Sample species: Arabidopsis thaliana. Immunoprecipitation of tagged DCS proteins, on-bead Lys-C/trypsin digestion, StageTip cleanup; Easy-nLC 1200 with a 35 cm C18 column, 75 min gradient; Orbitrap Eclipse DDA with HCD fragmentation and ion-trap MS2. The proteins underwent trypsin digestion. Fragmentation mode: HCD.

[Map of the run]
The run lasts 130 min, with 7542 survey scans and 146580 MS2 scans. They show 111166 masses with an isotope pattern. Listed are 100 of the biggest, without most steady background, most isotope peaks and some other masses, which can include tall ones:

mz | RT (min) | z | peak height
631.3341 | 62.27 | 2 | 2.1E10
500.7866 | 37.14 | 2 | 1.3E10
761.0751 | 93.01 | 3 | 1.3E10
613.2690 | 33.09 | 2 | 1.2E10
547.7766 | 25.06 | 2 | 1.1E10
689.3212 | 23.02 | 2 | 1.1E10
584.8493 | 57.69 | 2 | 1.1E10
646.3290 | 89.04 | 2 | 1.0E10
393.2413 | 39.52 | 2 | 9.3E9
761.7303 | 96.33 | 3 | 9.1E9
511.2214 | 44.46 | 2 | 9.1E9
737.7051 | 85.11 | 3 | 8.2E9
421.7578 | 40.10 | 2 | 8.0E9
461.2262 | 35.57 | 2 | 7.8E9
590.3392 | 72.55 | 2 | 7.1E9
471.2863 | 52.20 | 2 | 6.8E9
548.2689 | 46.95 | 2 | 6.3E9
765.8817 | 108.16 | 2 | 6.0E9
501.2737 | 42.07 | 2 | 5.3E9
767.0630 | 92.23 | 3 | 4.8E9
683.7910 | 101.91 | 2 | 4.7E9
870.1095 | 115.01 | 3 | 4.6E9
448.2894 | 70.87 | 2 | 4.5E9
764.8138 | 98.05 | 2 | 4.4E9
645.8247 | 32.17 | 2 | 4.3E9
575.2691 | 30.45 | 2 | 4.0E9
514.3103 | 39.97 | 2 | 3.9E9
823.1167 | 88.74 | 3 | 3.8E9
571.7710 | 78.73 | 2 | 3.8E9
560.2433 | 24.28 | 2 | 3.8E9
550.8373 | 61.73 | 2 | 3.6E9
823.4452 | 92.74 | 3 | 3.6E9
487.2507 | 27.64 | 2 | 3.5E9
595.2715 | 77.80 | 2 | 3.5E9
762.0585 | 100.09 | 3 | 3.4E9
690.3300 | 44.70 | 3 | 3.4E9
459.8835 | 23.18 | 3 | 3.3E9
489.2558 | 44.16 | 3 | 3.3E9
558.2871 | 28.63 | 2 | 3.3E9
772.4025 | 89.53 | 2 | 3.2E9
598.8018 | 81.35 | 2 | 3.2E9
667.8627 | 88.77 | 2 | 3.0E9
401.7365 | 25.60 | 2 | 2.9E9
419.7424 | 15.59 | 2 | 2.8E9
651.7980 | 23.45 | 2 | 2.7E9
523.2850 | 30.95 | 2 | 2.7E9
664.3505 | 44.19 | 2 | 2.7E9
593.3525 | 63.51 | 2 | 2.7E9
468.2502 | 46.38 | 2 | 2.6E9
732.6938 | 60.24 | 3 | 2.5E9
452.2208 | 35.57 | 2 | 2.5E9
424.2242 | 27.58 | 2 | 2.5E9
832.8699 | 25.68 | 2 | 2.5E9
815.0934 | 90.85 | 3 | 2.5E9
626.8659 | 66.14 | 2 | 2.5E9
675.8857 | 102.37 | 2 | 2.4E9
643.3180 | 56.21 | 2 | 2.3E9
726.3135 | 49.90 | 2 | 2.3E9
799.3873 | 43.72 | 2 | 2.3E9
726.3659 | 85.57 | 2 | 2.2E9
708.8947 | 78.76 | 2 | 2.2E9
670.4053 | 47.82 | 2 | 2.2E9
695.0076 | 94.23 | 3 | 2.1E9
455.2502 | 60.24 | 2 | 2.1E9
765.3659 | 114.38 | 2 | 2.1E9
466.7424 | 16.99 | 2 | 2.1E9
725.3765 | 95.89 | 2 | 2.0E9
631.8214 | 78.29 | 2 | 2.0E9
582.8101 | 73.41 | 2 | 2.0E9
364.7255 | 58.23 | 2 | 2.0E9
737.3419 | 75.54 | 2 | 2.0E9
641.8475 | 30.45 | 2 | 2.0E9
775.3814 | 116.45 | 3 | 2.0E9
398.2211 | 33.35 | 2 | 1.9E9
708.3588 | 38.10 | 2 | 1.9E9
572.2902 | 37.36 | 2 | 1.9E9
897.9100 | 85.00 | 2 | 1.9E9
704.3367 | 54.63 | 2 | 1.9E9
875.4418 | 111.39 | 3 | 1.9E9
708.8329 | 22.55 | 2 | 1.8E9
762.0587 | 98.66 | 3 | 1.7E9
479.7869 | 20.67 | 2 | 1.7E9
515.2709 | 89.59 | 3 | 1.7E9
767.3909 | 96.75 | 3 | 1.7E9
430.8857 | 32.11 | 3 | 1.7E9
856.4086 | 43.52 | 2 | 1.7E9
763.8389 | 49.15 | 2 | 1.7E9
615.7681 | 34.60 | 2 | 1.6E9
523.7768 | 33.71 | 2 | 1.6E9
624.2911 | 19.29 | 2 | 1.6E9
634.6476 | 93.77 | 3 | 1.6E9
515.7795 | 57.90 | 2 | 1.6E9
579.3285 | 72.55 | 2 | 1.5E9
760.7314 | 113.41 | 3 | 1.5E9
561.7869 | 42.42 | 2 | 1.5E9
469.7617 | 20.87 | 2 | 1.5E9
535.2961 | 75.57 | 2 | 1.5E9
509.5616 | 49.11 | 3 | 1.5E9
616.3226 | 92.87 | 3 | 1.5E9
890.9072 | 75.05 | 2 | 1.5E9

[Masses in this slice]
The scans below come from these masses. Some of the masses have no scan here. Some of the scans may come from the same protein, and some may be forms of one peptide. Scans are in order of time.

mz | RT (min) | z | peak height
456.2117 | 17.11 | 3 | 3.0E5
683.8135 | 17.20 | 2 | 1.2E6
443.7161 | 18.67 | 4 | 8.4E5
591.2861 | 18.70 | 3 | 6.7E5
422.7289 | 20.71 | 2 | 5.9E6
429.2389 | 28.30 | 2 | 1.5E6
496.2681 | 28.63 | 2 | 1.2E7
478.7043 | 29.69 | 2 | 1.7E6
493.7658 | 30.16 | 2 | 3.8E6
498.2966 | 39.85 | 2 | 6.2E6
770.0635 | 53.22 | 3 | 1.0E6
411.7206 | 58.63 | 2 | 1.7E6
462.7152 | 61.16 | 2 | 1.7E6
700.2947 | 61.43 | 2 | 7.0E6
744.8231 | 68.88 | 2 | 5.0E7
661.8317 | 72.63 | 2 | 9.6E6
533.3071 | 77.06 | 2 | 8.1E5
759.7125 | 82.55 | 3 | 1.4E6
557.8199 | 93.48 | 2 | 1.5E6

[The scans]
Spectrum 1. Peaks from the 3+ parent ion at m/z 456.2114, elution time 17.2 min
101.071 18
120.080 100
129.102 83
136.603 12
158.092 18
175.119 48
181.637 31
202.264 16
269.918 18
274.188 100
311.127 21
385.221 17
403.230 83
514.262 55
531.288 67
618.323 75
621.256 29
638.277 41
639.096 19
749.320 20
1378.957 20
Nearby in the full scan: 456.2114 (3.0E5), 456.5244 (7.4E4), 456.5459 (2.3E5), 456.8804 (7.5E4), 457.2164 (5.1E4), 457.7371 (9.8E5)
Leading candidate: FKDDDQSQEVR [95%]
From: FAD/NAD(P)-binding oxidoreductase family protein (CTF2A, Q9ZQN9)
Labelled peaks:
101.071 18 Imm-Q
120.080 100 Imm-F
129.102 83 ?
136.603 12 ?
158.092 18 y1-NH3
175.119 48 y1
181.637 31 ?
202.264 16 ?
269.918 18 ?
274.188 100 y2
311.127 21 b5++
385.221 17 y3-H2O
403.230 83 y3
514.262 55 y4-NH3
531.288 67 y4
618.323 75 y5
621.256 29 b5
638.277 41 ?
639.096 19 ?
749.320 20 b6
1378.957 20 ?

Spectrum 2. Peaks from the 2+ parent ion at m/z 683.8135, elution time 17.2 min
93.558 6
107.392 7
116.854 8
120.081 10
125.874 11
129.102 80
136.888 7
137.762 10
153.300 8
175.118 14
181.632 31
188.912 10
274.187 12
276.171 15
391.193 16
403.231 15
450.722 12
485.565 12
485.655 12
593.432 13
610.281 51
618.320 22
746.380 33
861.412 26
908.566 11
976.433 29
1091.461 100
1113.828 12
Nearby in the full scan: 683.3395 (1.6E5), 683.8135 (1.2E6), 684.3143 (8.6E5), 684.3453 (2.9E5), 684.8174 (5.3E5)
The same neutral mass as scan 1, at another charge and at about the same time. Recurring here: that scan's y1, y2, y3 and y5.
Leading candidate: FKDDDQSQEVR [99%]
From: FAD/NAD(P)-binding oxidoreductase family protein (CTF2A, Q9ZQN9)
Labelled peaks:
93.558 6 ?
107.392 7 ?
116.854 8 ?
120.081 10 Imm-F
125.874 11 ?
129.102 80 ?
136.888 7 ?
137.762 10 ?
153.300 8 ?
175.118 14 y1
181.632 31 ?
188.912 10 ?
274.187 12 y2
276.171 15 b2
391.193 16 b3
403.231 15 y3
450.722 12 ?
485.565 12 ?
485.655 12 ?
593.432 13 ?
610.281 51 y10++
618.320 22 y5
746.380 33 y6
861.412 26 y7
908.566 11 ?
976.433 29 y8
1091.461 100 y9
1113.828 12 ?

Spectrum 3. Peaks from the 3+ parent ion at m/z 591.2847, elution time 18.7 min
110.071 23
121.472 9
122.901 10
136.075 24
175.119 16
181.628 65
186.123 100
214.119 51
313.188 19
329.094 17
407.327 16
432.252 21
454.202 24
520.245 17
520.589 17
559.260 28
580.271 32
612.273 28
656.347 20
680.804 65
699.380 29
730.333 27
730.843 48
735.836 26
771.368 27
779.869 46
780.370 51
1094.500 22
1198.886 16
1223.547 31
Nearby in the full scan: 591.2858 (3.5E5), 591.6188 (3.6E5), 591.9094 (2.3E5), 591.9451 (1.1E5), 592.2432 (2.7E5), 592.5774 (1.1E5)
Leading candidate: NVVVHEGEHDSHGSIR [99%]
From: AT4G23670 protein (At4g23670, Q9SUR0)
Labelled peaks:
110.071 23 Imm-H
121.472 9 ?
122.901 10 ?
136.075 24 ?
175.119 16 y1
181.628 65 ?
186.123 100 a2
214.119 51 b2
313.188 19 b3
329.094 17 ?
407.327 16 ?
432.252 21 y4
454.202 24 ?
520.245 17 ?
520.589 17 ?
559.260 28 ?
580.271 32 ?
612.273 28 y11++
656.347 20 y6
680.804 65 y12++
699.380 29 ?
730.333 27 y13++
730.843 48 ?
735.836 26 ?
771.368 27 y7
779.869 46 y14++
780.370 51 y14++ isotope
1094.500 22 y10
1198.886 16 ?
1223.547 31 y11

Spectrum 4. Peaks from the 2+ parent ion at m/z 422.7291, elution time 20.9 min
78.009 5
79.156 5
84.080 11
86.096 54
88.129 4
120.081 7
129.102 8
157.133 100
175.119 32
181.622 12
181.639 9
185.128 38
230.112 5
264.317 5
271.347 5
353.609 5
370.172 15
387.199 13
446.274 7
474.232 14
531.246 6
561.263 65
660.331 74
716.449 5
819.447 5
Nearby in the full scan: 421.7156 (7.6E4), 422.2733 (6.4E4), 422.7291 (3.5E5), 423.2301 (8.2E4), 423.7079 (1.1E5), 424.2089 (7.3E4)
Leading candidate: AIVSSPDR [99%]
From: Phosphoribosylaminoimidazole-succinocarboxamide synthase, chloroplastic (PUR7, P38025)
Labelled peaks:
78.009 5 ?
79.156 5 ?
84.080 11 ?
86.096 54 Imm-L/I
88.129 4 ?
120.081 7 ?
129.102 8 ?
157.133 100 a2
175.119 32 y1
181.622 12 ?
181.639 9 ?
185.128 38 b2
230.112 5 ?
264.317 5 ?
271.347 5 ?
353.609 5 ?
370.172 15 y3-NH3
387.199 13 y3
446.274 7 ?
474.232 14 y4
531.246 6 ?
561.263 65 y5
660.331 74 y6
716.449 5 ?
819.447 5 ?

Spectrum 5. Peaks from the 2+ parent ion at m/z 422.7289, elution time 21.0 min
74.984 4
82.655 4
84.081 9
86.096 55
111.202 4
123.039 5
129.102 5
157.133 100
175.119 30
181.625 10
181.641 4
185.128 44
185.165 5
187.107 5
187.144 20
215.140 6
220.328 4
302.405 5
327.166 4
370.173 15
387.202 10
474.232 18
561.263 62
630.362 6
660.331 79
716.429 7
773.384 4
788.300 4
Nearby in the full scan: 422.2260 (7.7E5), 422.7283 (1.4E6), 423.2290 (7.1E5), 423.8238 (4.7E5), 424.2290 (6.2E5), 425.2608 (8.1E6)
The same precursor as scan 4 and at about the same time. Recurring here: that scan's b2, y1, y3, y4, y5 and y6.
Leading candidate: AIVSSPDR [99%]
From: Phosphoribosylaminoimidazole-succinocarboxamide synthase, chloroplastic (PUR7, P38025)
Labelled peaks:
74.984 4 ?
82.655 4 ?
84.081 9 ?
86.096 55 Imm-L/I
111.202 4 ?
123.039 5 ?
129.102 5 ?
157.133 100 a2
175.119 30 y1
181.625 10 ?
181.641 4 ?
185.128 44 b2
185.165 5 ?
187.107 5 int. VS
187.144 20 ?
215.140 6 ?
220.328 4 ?
302.405 5 ?
327.166 4 ?
370.173 15 y3-NH3
387.202 10 y3
474.232 18 y4
561.263 62 y5
630.362 6 ?
660.331 79 y6
716.429 7 ?
773.384 4 ?
788.300 4 ?

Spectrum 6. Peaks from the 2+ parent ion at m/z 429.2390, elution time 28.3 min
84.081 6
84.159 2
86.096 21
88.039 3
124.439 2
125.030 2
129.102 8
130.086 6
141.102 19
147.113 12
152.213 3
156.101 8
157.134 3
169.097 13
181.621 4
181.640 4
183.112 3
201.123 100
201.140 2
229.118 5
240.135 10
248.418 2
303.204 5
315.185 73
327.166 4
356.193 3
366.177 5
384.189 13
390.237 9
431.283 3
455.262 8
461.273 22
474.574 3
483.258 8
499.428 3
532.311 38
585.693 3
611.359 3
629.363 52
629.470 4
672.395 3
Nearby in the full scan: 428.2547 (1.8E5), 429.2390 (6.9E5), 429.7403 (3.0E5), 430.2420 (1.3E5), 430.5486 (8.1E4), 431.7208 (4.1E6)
Leading candidate: DIPAASGVK [99%]
From: Plastidal glycolate/glycerate translocator 1, chloroplastic (PLGG1, Q9FVQ4)
Labelled peaks:
84.081 6 Imm-K-NH3
84.159 2 ?
86.096 21 Imm-L/I
88.039 3 a1
124.439 2 ?
125.030 2 ?
129.102 8 y1-H2O
130.086 6 y1-NH3
141.102 19 int. PA-CO
147.113 12 y1
152.213 3 ?
156.101 8 ?
157.134 3 ?
169.097 13 int. PA
181.621 4 ?
181.640 4 ?
183.112 3 ?
201.123 100 a2
201.140 2 ?
229.118 5 b2
240.135 10 int. PAA
248.418 2 ?
303.204 5 y3
315.185 73 y7++
327.166 4 int. PAAS
356.193 3 ?
366.177 5 ?
384.189 13 int. PAASG
390.237 9 y4
431.283 3 ?
455.262 8 ?
461.273 22 y5
474.574 3 ?
483.258 8 int. PAASGV
499.428 3 ?
532.311 38 y6
585.693 3 ?
611.359 3 y7-H2O
629.363 52 y7
629.470 4 ?
672.395 3 ?

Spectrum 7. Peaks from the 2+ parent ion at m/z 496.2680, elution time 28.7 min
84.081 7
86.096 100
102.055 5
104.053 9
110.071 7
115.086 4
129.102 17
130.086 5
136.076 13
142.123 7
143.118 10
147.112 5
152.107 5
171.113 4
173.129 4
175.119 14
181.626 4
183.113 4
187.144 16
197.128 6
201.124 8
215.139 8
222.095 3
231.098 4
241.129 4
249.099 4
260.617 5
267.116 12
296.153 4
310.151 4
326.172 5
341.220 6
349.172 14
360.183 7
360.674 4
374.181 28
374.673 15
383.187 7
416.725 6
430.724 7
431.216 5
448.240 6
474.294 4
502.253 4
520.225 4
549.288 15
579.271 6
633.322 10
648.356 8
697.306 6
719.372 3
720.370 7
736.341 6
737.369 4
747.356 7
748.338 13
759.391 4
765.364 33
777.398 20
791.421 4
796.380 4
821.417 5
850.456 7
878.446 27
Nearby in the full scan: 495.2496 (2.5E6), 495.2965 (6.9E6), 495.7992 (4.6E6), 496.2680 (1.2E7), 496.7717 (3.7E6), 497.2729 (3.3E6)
Leading candidate: LTEVTVSDK [99%]
From: Aminopeptidase P1 (APP1, F4JQH3)
Labelled peaks:
84.081 7 Imm-K-NH3
86.096 100 Imm-L/I
102.055 5 Imm-E
104.053 9 ?
110.071 7 ?
115.086 4 ?
129.102 17 y1-H2O
130.086 5 y1-NH3
136.076 13 ?
142.123 7 ?
143.118 10 ?
147.112 5 y1
152.107 5 ?
171.113 4 ?
173.129 4 int. VT-CO
175.119 14 ?
181.626 4 ?
183.113 4 int. VT-H2O
187.144 16 a2
197.128 6 b2-H2O
201.124 8 int. VT
215.139 8 b2
222.095 3 ?
231.098 4 int. TE
241.129 4 ?
249.099 4 ?
260.617 5 ?
267.116 12 ?
296.153 4 ?
310.151 4 ?
326.172 5 b3-H2O
341.220 6 ?
349.172 14 y3
360.183 7 ?
360.674 4 ?
374.181 28 ?
374.673 15 ?
383.187 7 ?
416.725 6 ?
430.724 7 y8-H2O++
431.216 5 y4-NH3
448.240 6 y4
474.294 4 ?
502.253 4 ?
520.225 4 ?
549.288 15 y5
579.271 6 ?
633.322 10 ?
648.356 8 y6
697.306 6 ?
719.372 3 ?
720.370 7 ?
736.341 6 ?
737.369 4 ?
747.356 7 ?
748.338 13 ?
759.391 4 y7-H2O
765.364 33 ?
777.398 20 y7
791.421 4 ?
796.380 4 ?
821.417 5 ?
850.456 7 ?
878.446 27 y8

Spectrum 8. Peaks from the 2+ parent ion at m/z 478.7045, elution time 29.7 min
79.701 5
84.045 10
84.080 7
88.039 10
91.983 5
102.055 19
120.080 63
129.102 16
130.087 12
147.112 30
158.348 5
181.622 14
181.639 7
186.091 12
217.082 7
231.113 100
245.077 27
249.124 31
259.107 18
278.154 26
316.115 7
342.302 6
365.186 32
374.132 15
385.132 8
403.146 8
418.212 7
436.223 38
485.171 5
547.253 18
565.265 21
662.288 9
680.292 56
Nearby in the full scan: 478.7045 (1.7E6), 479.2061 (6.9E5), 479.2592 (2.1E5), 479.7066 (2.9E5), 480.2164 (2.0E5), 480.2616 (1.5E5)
Leading candidate: EFDEASMK [99%]
From: Phosphoribosylaminoimidazole-succinocarboxamide synthase, chloroplastic (PUR7, P38025)
Labelled peaks:
79.701 5 ?
84.045 10 Imm-E-H2O
84.080 7 Imm-K-NH3
88.039 10 Imm-D
91.983 5 ?
102.055 19 a1
120.080 63 Imm-F
129.102 16 y1-H2O
130.087 12 y1-NH3
147.112 30 y1
158.348 5 ?
181.622 14 ?
181.639 7 ?
186.091 12 ?
217.082 7 int. DE-CO
231.113 100 ?
245.077 27 int. DE
249.124 31 a2
259.107 18 b2-H2O
278.154 26 y2
316.115 7 int. DEA
342.302 6 ?
365.186 32 y3
374.132 15 b3-H2O
385.132 8 ?
403.146 8 int. DEAS
418.212 7 y4-H2O
436.223 38 y4
485.171 5 ?
547.253 18 y5-H2O
565.265 21 y5
662.288 9 y6-H2O
680.292 56 y6

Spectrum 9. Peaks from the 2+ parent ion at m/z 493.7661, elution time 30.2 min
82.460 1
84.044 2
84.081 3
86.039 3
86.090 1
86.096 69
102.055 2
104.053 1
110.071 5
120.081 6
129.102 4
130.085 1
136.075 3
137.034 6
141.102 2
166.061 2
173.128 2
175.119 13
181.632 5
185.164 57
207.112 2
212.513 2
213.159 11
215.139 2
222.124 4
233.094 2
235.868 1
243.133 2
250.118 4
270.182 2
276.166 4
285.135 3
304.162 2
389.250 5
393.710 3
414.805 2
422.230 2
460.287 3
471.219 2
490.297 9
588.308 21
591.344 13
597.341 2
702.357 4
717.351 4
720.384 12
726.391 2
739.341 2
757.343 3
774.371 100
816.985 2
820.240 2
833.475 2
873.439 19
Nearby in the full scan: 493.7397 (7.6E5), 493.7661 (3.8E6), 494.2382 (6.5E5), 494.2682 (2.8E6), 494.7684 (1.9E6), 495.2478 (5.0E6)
Leading candidate: IVGEGNLER [99%]
From: 187-kDa microtubule-associated protein AIR9 (AIR9, F4IIU4)
Labelled peaks:
82.460 1 ?
84.044 2 Imm-E-H2O
84.081 3 ?
86.039 3 ?
86.090 1 ?
86.096 69 Imm-L/I
102.055 2 Imm-E
104.053 1 ?
110.071 5 ?
120.081 6 ?
129.102 4 ?
130.085 1 ?
136.075 3 ?
137.034 6 ?
141.102 2 ?
166.061 2 ?
173.128 2 ?
175.119 13 y1
181.632 5 ?
185.164 57 a2
207.112 2 ?
212.513 2 ?
213.159 11 b2
215.139 2 int. LE-CO
222.124 4 ?
233.094 2 ?
235.868 1 ?
243.133 2 int. LE
250.118 4 ?
270.182 2 b3
276.166 4 ?
285.135 3 ?
304.162 2 y2
389.250 5 ?
393.710 3 ?
414.805 2 ?
422.230 2 ?
460.287 3 ?
471.219 2 ?
490.297 9 ?
588.308 21 y5
591.344 13 ?
597.341 2 ?
702.357 4 ?
717.351 4 y6
720.384 12 ?
726.391 2 ?
739.341 2 ?
757.343 3 y7-NH3
774.371 100 y7
816.985 2 ?
820.240 2 ?
833.475 2 ?
873.439 19 y8

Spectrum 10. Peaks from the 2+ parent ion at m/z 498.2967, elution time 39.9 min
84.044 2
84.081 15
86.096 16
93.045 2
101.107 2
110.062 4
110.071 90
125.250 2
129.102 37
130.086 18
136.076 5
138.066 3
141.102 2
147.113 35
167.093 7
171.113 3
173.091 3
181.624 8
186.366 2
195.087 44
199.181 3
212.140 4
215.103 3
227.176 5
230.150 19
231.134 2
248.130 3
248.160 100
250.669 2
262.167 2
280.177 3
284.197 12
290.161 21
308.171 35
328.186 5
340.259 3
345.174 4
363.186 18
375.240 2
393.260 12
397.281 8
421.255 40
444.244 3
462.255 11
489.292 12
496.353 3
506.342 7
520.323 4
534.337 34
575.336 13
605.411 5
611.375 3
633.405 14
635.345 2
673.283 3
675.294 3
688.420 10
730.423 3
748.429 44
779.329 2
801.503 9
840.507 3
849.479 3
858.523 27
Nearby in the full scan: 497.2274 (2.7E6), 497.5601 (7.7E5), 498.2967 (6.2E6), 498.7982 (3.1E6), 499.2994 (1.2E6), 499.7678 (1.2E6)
Leading candidate: HGLILVDTK [99%]
From: Phosphoribosylaminoimidazole-succinocarboxamide synthase, chloroplastic (PUR7, P38025)
Labelled peaks:
84.044 2 ?
84.081 15 Imm-K-NH3
86.096 16 Imm-L/I
93.045 2 ?
101.107 2 Imm-K
110.062 4 ?
110.071 90 Imm-H
125.250 2 ?
129.102 37 y1-H2O
130.086 18 y1-NH3
136.076 5 ?
138.066 3 ?
141.102 2 ?
147.113 35 y1
167.093 7 a2
171.113 3 int. GL
173.091 3 ?
181.624 8 ?
186.366 2 ?
195.087 44 b2
199.181 3 int. LI-CO
212.140 4 ?
215.103 3 int. VD
227.176 5 int. LI
230.150 19 y2-H2O
231.134 2 y2-NH3
248.130 3 ?
248.160 100 y2
250.669 2 ?
262.167 2 ?
280.177 3 a3
284.197 12 int. GLI
290.161 21 b3-H2O
308.171 35 b3
328.186 5 int. LVD
340.259 3 int. LIL
345.174 4 y3-H2O
363.186 18 y3
375.240 2 ?
393.260 12 a4
397.281 8 int. GLIL
421.255 40 b4
444.244 3 y4-H2O
462.255 11 y4
489.292 12 parent-H2O++
496.353 3 ?
506.342 7 a5
520.323 4 ?
534.337 34 b5
575.336 13 y5
605.411 5 a6
611.375 3 ?
633.405 14 b6
635.345 2 ?
673.283 3 ?
675.294 3 ?
688.420 10 y6
730.423 3 b7-H2O
748.429 44 b7
779.329 2 ?
801.503 9 y7
840.507 3 y8-H2O
849.479 3 b8
858.523 27 y8

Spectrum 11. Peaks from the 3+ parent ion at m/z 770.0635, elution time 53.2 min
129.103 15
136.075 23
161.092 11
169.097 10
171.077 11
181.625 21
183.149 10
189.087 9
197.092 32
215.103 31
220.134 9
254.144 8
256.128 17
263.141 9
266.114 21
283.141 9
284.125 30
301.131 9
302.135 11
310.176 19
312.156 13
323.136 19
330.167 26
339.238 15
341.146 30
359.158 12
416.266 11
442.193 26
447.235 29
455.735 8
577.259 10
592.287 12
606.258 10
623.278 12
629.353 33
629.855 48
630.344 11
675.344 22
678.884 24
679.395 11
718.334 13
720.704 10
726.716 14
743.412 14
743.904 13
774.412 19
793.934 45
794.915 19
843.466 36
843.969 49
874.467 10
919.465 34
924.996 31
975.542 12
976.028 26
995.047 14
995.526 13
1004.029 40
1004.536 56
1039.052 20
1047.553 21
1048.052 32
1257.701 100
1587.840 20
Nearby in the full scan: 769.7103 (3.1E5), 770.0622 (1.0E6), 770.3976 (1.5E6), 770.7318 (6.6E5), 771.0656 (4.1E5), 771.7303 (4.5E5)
Leading candidate: [Acetyl]-ATSGTYVTEVPLKGSAEKHYK [99%]
From: AT4G23670 protein (At4g23670, Q9SUR0)
Labelled peaks:
129.103 15 y1-H2O
136.075 23 Imm-Y
161.092 11 int. TS-CO
169.097 10 ?
171.077 11 int. TS-H2O
181.625 21 ?
183.149 10 ?
189.087 9 int. TS
197.092 32 b2-H2O
215.103 31 b2
220.134 9 ?
254.144 8 ?
256.128 17 ?
263.141 9 int. YV
266.114 21 ?
283.141 9 ?
284.125 30 b3-H2O
301.131 9 int. HY
302.135 11 b3
310.176 19 y2
312.156 13 int. VTE-H2O
323.136 19 ?
330.167 26 int. VTE
339.238 15 int. PLK
341.146 30 b4-H2O
359.158 12 b4
416.266 11 ?
442.193 26 b5-H2O
447.235 29 y3
455.735 8 ?
577.259 10 ?
592.287 12 ?
606.258 10 ?
623.278 12 b6
629.353 33 y11++
629.855 48 y11++ isotope
630.344 11 ?
675.344 22 ?
678.884 24 y12++
679.395 11 ?
718.334 13 ?
720.704 10 ?
726.716 14 ?
743.412 14 y13++
743.904 13 ?
774.412 19 ?
793.934 45 y14++
794.915 19 ?
843.466 36 y15++
843.969 49 y15++ isotope
874.467 10 ?
919.465 34 y8
924.996 31 y16++
975.542 12 ?
976.028 26 ?
995.047 14 ?
995.526 13 y18-NH3++
1004.029 40 y18++
1004.536 56 y18++ isotope
1039.052 20 ?
1047.553 21 y9
1048.052 32 ?
1257.701 100 y11
1587.840 20 ?

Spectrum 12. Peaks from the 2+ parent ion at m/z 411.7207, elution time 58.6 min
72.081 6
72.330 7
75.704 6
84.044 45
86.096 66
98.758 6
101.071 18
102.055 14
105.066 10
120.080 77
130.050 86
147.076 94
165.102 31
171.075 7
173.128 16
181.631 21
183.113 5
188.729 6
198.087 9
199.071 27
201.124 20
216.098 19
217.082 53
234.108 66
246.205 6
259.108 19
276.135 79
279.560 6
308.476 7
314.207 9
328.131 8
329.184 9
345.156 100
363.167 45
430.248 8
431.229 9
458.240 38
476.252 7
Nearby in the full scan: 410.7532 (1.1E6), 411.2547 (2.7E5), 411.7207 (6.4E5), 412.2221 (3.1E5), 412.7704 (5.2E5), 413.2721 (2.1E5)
Leading candidate: FQSIISQ [98%]
From: ATP-dependent Clp protease proteolytic subunit 5, chloroplastic (CLPP5, Q9S834)
Labelled peaks:
72.081 6 ?
72.330 7 ?
75.704 6 ?
84.044 45 Imm-Q-NH3
86.096 66 Imm-L/I
98.758 6 ?
101.071 18 Imm-Q
102.055 14 ?
105.066 10 ?
120.080 77 Imm-F
130.050 86 y1-NH3
147.076 94 y1
165.102 31 ?
171.075 7 ?
173.128 16 int. SI-CO
181.631 21 ?
183.113 5 int. SI-H2O
188.729 6 ?
198.087 9 ?
199.071 27 ?
201.124 20 int. SI
216.098 19 y2-H2O
217.082 53 y2-NH3
234.108 66 y2
246.205 6 ?
259.108 19 b2-NH3
276.135 79 b2
279.560 6 ?
308.476 7 ?
314.207 9 int. SII
328.131 8 ?
329.184 9 y3-H2O
345.156 100 b3-H2O
363.167 45 b3
430.248 8 ?
431.229 9 ?
458.240 38 b4-H2O
476.252 7 b4

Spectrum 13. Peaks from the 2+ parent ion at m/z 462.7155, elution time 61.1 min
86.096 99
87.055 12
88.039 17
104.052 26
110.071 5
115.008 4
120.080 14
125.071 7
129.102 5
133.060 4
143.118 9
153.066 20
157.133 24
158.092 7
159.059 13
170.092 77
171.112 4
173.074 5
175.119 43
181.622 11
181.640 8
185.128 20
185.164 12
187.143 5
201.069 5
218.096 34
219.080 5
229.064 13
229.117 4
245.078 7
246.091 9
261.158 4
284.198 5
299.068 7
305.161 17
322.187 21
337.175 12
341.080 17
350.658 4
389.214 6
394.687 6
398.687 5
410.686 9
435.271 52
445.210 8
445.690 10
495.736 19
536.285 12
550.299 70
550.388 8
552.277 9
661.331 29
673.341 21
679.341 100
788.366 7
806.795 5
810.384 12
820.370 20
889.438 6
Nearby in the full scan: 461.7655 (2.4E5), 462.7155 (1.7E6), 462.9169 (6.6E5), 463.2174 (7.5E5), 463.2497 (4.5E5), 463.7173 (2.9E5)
Leading candidate: NMEDIFR [99%]
From: Glutamyl-tRNA reductase-binding protein, chloroplastic (GLUTRBP, Q9LU39)
Labelled peaks:
86.096 99 Imm-L/I
87.055 12 a1
88.039 17 Imm-D
104.052 26 Imm-M
110.071 5 ?
115.008 4 ?
120.080 14 Imm-F
125.071 7 ?
129.102 5 ?
133.060 4 ?
143.118 9 ?
153.066 20 ?
157.133 24 ?
158.092 7 y1-NH3
159.059 13 ?
170.092 77 ?
171.112 4 ?
173.074 5 ?
175.119 43 y1
181.622 11 ?
181.640 8 ?
185.128 20 ?
185.164 12 ?
187.143 5 ?
201.069 5 ?
218.096 34 a2
219.080 5 ?
229.064 13 b2-NH3
229.117 4 int. DI
245.078 7 int. ED
246.091 9 b2
261.158 4 int. IF
284.198 5 ?
299.068 7 ?
305.161 17 y2-NH3
322.187 21 y2
337.175 12 ?
341.080 17 ?
350.658 4 ?
389.214 6 ?
394.687 6 ?
398.687 5 ?
410.686 9 ?
435.271 52 y3
445.210 8 ?
445.690 10 ?
495.736 19 ?
536.285 12 ?
550.299 70 y4
550.388 8 ?
552.277 9 ?
661.331 29 y5-H2O
673.341 21 ?
679.341 100 y5
788.366 7 ?
806.795 5 ?
810.384 12 y6
820.370 20 ?
889.438 6 ?

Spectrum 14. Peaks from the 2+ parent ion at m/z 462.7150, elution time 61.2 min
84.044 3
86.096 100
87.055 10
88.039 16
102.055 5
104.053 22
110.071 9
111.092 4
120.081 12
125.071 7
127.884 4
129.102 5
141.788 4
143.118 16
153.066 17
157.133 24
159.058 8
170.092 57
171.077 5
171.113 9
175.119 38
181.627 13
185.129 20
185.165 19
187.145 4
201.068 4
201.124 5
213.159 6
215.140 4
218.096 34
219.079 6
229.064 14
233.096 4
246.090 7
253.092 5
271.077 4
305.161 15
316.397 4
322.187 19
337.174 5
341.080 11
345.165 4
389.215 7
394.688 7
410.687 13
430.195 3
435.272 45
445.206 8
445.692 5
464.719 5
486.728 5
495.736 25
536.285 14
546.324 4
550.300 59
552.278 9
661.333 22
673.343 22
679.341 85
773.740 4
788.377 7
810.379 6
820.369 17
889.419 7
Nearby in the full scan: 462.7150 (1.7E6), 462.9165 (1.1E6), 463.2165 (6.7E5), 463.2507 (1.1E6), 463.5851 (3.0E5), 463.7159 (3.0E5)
The same precursor as scan 13 and at about the same time. Shared peaks include scan 13's b2, y1, y2, y3, y4, y5 and y6.
Leading candidate: NMEDIFR [99%]
From: Glutamyl-tRNA reductase-binding protein, chloroplastic (GLUTRBP, Q9LU39)
Labelled peaks:
84.044 3 Imm-E-H2O
86.096 100 Imm-L/I
87.055 10 a1
88.039 16 Imm-D
102.055 5 Imm-E
104.053 22 Imm-M
110.071 9 ?
111.092 4 ?
120.081 12 Imm-F
125.071 7 ?
127.884 4 ?
129.102 5 ?
141.788 4 ?
143.118 16 ?
153.066 17 ?
157.133 24 ?
159.058 8 ?
170.092 57 ?
171.077 5 ?
171.113 9 ?
175.119 38 y1
181.627 13 ?
185.129 20 ?
185.165 19 ?
187.145 4 ?
201.068 4 ?
201.124 5 ?
213.159 6 ?
215.140 4 ?
218.096 34 a2
219.079 6 ?
229.064 14 b2-NH3
233.096 4 ?
246.090 7 b2
253.092 5 ?
271.077 4 ?
305.161 15 y2-NH3
316.397 4 ?
322.187 19 y2
337.174 5 ?
341.080 11 ?
345.165 4 ?
389.215 7 ?
394.688 7 ?
410.687 13 ?
430.195 3 ?
435.272 45 y3
445.206 8 ?
445.692 5 ?
464.719 5 ?
486.728 5 ?
495.736 25 ?
536.285 14 ?
546.324 4 ?
550.300 59 y4
552.278 9 ?
661.333 22 y5-H2O
673.343 22 ?
679.341 85 y5
773.740 4 ?
788.377 7 ?
810.379 6 y6
820.369 17 ?
889.419 7 ?

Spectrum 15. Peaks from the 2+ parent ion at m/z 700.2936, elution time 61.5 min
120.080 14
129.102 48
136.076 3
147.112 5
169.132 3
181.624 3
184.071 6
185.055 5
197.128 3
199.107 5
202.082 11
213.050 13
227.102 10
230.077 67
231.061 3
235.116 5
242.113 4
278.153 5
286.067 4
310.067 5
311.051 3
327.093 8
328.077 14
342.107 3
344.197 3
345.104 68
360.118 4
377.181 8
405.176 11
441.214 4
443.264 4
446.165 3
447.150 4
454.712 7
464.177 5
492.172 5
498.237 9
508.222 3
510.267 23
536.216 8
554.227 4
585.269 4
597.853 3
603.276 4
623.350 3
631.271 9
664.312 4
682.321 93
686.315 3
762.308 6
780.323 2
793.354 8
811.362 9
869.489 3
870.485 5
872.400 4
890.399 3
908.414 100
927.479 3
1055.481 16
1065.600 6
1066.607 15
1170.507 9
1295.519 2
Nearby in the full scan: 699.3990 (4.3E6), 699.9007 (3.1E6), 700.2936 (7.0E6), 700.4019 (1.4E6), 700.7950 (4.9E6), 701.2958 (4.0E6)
Leading candidate: NDDFPEPSGYMK [99%]
From: AT4G23670 protein (At4g23670, Q9SUR0)
Labelled peaks:
120.080 14 Imm-F
129.102 48 y1-H2O
136.076 3 Imm-Y
147.112 5 y1
169.132 3 ?
181.624 3 ?
184.071 6 ?
185.055 5 ?
197.128 3 ?
199.107 5 int. PE-CO
202.082 11 a2
213.050 13 b2-NH3
227.102 10 int. PE
230.077 67 b2
231.061 3 int. DD
235.116 5 ?
242.113 4 int. PSG
278.153 5 y2
286.067 4 ?
310.067 5 ?
311.051 3 ?
327.093 8 b3-H2O
328.077 14 b3-NH3
342.107 3 ?
344.197 3 ?
345.104 68 b3
360.118 4 ?
377.181 8 ?
405.176 11 int. PSGY
441.214 4 y3
443.264 4 ?
446.165 3 ?
447.150 4 ?
454.712 7 y8++
464.177 5 a4
492.172 5 b4
498.237 9 y4
508.222 3 ?
510.267 23 ?
536.216 8 int. PSGYM
554.227 4 ?
585.269 4 y5
597.853 3 ?
603.276 4 ?
623.350 3 ?
631.271 9 int. PEPSGY
664.312 4 y6-H2O
682.321 93 y6
686.315 3 ?
762.308 6 ?
780.323 2 ?
793.354 8 y7-H2O
811.362 9 y7
869.489 3 ?
870.485 5 ?
872.400 4 ?
890.399 3 y8-H2O
908.414 100 y8
927.479 3 ?
1055.481 16 y9
1065.600 6 ?
1066.607 15 ?
1170.507 9 y10
1295.519 2 ?

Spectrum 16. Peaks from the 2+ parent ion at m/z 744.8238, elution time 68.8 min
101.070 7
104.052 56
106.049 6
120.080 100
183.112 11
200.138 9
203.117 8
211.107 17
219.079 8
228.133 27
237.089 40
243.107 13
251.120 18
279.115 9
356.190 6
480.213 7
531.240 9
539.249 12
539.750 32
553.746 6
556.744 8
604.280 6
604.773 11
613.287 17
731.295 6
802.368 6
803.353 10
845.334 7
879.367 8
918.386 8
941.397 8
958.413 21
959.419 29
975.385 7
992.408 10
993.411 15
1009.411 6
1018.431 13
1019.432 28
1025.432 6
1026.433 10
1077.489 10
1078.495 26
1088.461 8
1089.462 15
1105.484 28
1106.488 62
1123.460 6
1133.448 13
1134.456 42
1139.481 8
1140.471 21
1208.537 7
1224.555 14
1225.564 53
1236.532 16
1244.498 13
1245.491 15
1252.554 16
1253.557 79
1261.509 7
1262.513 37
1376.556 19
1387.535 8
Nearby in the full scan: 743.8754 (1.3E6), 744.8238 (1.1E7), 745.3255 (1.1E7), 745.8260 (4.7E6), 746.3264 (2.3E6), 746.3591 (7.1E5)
Leading candidate: INQDTDRDFFMS [99%]
From: ATP-dependent Clp protease proteolytic subunit 5, chloroplastic (CLPP5, Q9S834)
Labelled peaks:
101.070 7 Imm-Q
104.052 56 Imm-M
106.049 6 y1
120.080 100 Imm-F
183.112 11 ?
200.138 9 a2
203.117 8 ?
211.107 17 b2-NH3
219.079 8 y2-H2O
228.133 27 b2
237.089 40 y2
243.107 13 ?
251.120 18 ?
279.115 9 ?
356.190 6 b3
480.213 7 ?
531.240 9 ?
539.249 12 ?
539.750 32 ?
553.746 6 ?
556.744 8 ?
604.280 6 ?
604.773 11 ?
613.287 17 ?
731.295 6 ?
802.368 6 ?
803.353 10 ?
845.334 7 ?
879.367 8 ?
918.386 8 ?
941.397 8 b8-NH3
958.413 21 b8
959.419 29 ?
975.385 7 ?
992.408 10 ?
993.411 15 ?
1009.411 6 ?
1018.431 13 y8
1019.432 28 ?
1025.432 6 ?
1026.433 10 ?
1077.489 10 a9
1078.495 26 ?
1088.461 8 b9-NH3
1089.462 15 ?
1105.484 28 b9
1106.488 62 ?
1123.460 6 ?
1133.448 13 y9
1134.456 42 ?
1139.481 8 ?
1140.471 21 ?
1208.537 7 ?
1224.555 14 a10
1225.564 53 ?
1236.532 16 ?
1244.498 13 y10-NH3
1245.491 15 y10-NH3 isotope
1252.554 16 b10
1253.557 79 ?
1261.509 7 y10
1262.513 37 ?
1376.556 19 ?
1387.535 8 ?

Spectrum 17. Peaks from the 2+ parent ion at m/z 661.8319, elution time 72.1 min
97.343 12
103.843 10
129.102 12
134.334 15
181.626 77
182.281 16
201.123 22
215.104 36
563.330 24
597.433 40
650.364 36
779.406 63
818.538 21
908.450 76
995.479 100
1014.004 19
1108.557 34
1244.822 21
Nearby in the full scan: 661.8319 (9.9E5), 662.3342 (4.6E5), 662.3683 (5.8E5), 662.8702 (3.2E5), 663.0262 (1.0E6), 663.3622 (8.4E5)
Leading candidate: VDLSEESAFAVR [99%]
From: Universal stress protein PHOS34 (PHOS34, Q8L4N1)
Labelled peaks:
97.343 12 ?
103.843 10 ?
129.102 12 ?
134.334 15 ?
181.626 77 ?
182.281 16 ?
201.123 22 int. LS
215.104 36 b2
563.330 24 y5
597.433 40 ?
650.364 36 y6
779.406 63 y7
818.538 21 ?
908.450 76 y8
995.479 100 y9
1014.004 19 ?
1108.557 34 y10
1244.822 21 ?

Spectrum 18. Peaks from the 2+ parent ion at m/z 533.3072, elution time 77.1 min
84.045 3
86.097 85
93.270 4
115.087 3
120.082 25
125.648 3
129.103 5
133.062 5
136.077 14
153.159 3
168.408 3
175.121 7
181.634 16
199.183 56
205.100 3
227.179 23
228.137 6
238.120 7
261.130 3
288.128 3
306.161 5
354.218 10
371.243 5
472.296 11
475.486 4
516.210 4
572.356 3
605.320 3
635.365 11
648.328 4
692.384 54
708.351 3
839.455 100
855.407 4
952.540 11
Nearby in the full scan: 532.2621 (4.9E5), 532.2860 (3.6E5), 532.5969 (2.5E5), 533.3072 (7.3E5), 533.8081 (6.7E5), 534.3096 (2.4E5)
Leading candidate: ILFGYTPVR [99%]
From: 187-kDa microtubule-associated protein AIR9 (AIR9, F4IIU4)
Labelled peaks:
84.045 3 ?
86.097 85 Imm-L/I
93.270 4 ?
115.087 3 ?
120.082 25 Imm-F
125.648 3 ?
129.103 5 ?
133.062 5 ?
136.077 14 Imm-Y
153.159 3 ?
168.408 3 ?
175.121 7 y1
181.634 16 ?
199.183 56 a2
205.100 3 int. FG
227.179 23 b2
228.137 6 y4-NH3++
238.120 7 ?
261.130 3 ?
288.128 3 ?
306.161 5 ?
354.218 10 y3-NH3
371.243 5 y3
472.296 11 y4
475.486 4 ?
516.210 4 ?
572.356 3 ?
605.320 3 ?
635.365 11 y5
648.328 4 ?
692.384 54 y6
708.351 3 ?
839.455 100 y7
855.407 4 ?
952.540 11 y8

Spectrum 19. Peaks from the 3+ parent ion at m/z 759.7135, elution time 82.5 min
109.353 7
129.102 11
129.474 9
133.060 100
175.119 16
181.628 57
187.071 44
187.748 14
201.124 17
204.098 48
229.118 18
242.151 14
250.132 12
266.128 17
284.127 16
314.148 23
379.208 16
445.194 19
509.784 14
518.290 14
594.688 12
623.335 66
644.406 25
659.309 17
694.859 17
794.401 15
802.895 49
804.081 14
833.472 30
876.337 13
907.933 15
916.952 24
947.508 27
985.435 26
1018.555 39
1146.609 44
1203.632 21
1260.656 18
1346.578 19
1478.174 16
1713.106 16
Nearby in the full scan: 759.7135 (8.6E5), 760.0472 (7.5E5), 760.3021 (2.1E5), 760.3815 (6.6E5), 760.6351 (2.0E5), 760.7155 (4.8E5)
Leading candidate: IMIHQPLGGAQGGQTDIDIQAN [99%]
From: ATP-dependent Clp protease proteolytic subunit 5, chloroplastic (CLPP5, Q9S834)
Labelled peaks:
109.353 7 ?
129.102 11 ?
129.474 9 ?
133.060 100 y1
175.119 16 ?
181.628 57 ?
187.071 44 y2-NH3
187.748 14 ?
201.124 17 int. DI-CO
204.098 48 y2
229.118 18 int. DI
242.151 14 int. IQ
250.132 12 ?
266.128 17 ?
284.127 16 ?
314.148 23 y3-H2O
379.208 16 int. IHQ
445.194 19 int. TDID
509.784 14 b10++
518.290 14 ?
594.688 12 ?
623.335 66 b5
644.406 25 ?
659.309 17 ?
694.859 17 b14++
794.401 15 ?
802.895 49 b16++
804.081 14 ?
833.472 30 b7
876.337 13 ?
907.933 15 ?
916.952 24 b18++
947.508 27 b9
985.435 26 ?
1018.555 39 b10
1146.609 44 b11
1203.632 21 b12
1260.656 18 b13
1346.578 19 ?
1478.174 16 ?
1713.106 16 ?

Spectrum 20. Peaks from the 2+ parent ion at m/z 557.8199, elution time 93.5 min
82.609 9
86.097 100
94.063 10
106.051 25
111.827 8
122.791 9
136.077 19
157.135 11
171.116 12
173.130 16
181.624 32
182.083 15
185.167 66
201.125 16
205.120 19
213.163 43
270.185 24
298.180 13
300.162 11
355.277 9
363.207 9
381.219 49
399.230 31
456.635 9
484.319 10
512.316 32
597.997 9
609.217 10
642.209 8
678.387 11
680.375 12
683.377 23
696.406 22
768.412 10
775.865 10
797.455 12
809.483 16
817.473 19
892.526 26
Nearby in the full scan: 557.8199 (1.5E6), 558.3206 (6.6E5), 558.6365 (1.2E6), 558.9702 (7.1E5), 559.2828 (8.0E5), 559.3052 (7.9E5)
Leading candidate: LVGLEPSLTVS [98%]
From: Plastidal glycolate/glycerate translocator 1, chloroplastic (PLGG1, Q9FVQ4)
Labelled peaks:
82.609 9 ?
86.097 100 Imm-L/I
94.063 10 ?
106.051 25 y1
111.827 8 ?
122.791 9 ?
136.077 19 ?
157.135 11 ?
171.116 12 int. GL
173.130 16 int. SL-CO
181.624 32 ?
182.083 15 ?
185.167 66 a2
201.125 16 int. SL
205.120 19 y2
213.163 43 b2
270.185 24 b3
298.180 13 int. PSL
300.162 11 int. GLE
355.277 9 ?
363.207 9 ?
381.219 49 ?
399.230 31 int. VGLE
456.635 9 ?
484.319 10 a5
512.316 32 b5
597.997 9 ?
609.217 10 ?
642.209 8 ?
678.387 11 b7-H2O
680.375 12 ?
683.377 23 ?
696.406 22 b7
768.412 10 ?
775.865 10 ?
797.455 12 ?
809.483 16 b8
817.473 19 ?
892.526 26 b9-H2O

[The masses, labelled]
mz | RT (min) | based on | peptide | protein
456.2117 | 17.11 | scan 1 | FKDDDQSQEVR | CTF2A
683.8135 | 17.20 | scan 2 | FKDDDQSQEVR | CTF2A
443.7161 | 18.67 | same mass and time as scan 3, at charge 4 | NVVVHEGEHDSHGSIR | AT4G23670 protein (Q9SUR0)
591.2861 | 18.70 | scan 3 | NVVVHEGEHDSHGSIR | AT4G23670 protein (Q9SUR0)
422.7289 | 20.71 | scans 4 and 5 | AIVSSPDR | PUR7
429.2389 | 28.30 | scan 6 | DIPAASGVK | PLGG1
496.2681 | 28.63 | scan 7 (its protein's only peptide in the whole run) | LTEVTVSDK | APP1 (rests on one peptide)
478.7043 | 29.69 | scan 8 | EFDEASMK | PUR7
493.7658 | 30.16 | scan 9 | IVGEGNLER | AIR9
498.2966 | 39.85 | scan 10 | HGLILVDTK | PUR7
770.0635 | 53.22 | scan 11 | [Acetyl]-ATSGTYVTEVPLKGSAEKHYK | AT4G23670 protein (Q9SUR0)
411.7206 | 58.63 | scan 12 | FQSIISQ | CLPP5
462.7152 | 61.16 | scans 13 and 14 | NMEDIFR | GLUTRBP
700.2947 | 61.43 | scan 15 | NDDFPEPSGYMK | AT4G23670 protein (Q9SUR0)
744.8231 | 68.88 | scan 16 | INQDTDRDFFMS | CLPP5
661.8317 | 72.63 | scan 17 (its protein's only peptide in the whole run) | VDLSEESAFAVR | PHOS34 (rests on one peptide)
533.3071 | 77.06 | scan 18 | ILFGYTPVR | AIR9
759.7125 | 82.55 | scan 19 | IMIHQPLGGAQGGQTDIDIQAN | CLPP5
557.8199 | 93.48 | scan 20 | LVGLEPSLTVS | PLGG1

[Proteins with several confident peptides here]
- Scans 3, 11 and 15: 3 peptides of AT4G23670 protein (At4g23670, Q9SUR0). These scans cover residues 2-22, 41-56 and 124-135 of its 151 residues.
- Scans 4, 5, 8 and 10: 3 peptides of Phosphoribosylaminoimidazole-succinocarboxamide synthase, chloroplastic (PUR7, P38025). These scans cover residues 167-174, 262-269 and 284-292 of its 411 residues.
- Scans 6 and 20: 2 peptides of Plastidal glycolate/glycerate translocator 1, chloroplastic (PLGG1, Q9FVQ4). These scans cover residues 184-192 and 390-400 of its 512 residues.
- Scans 9 and 18: 2 peptides of 187-kDa microtubule-associated protein AIR9 (AIR9, F4IIU4). These scans cover residues 1345-1353 and 1607-1615 of its 1708 residues.
- Scans 12, 16 and 19: 3 peptides of ATP-dependent Clp protease proteolytic subunit 5, chloroplastic (CLPP5, Q9S834). These scans cover residues 112-118, 215-236 and 260-271 of its 298 residues.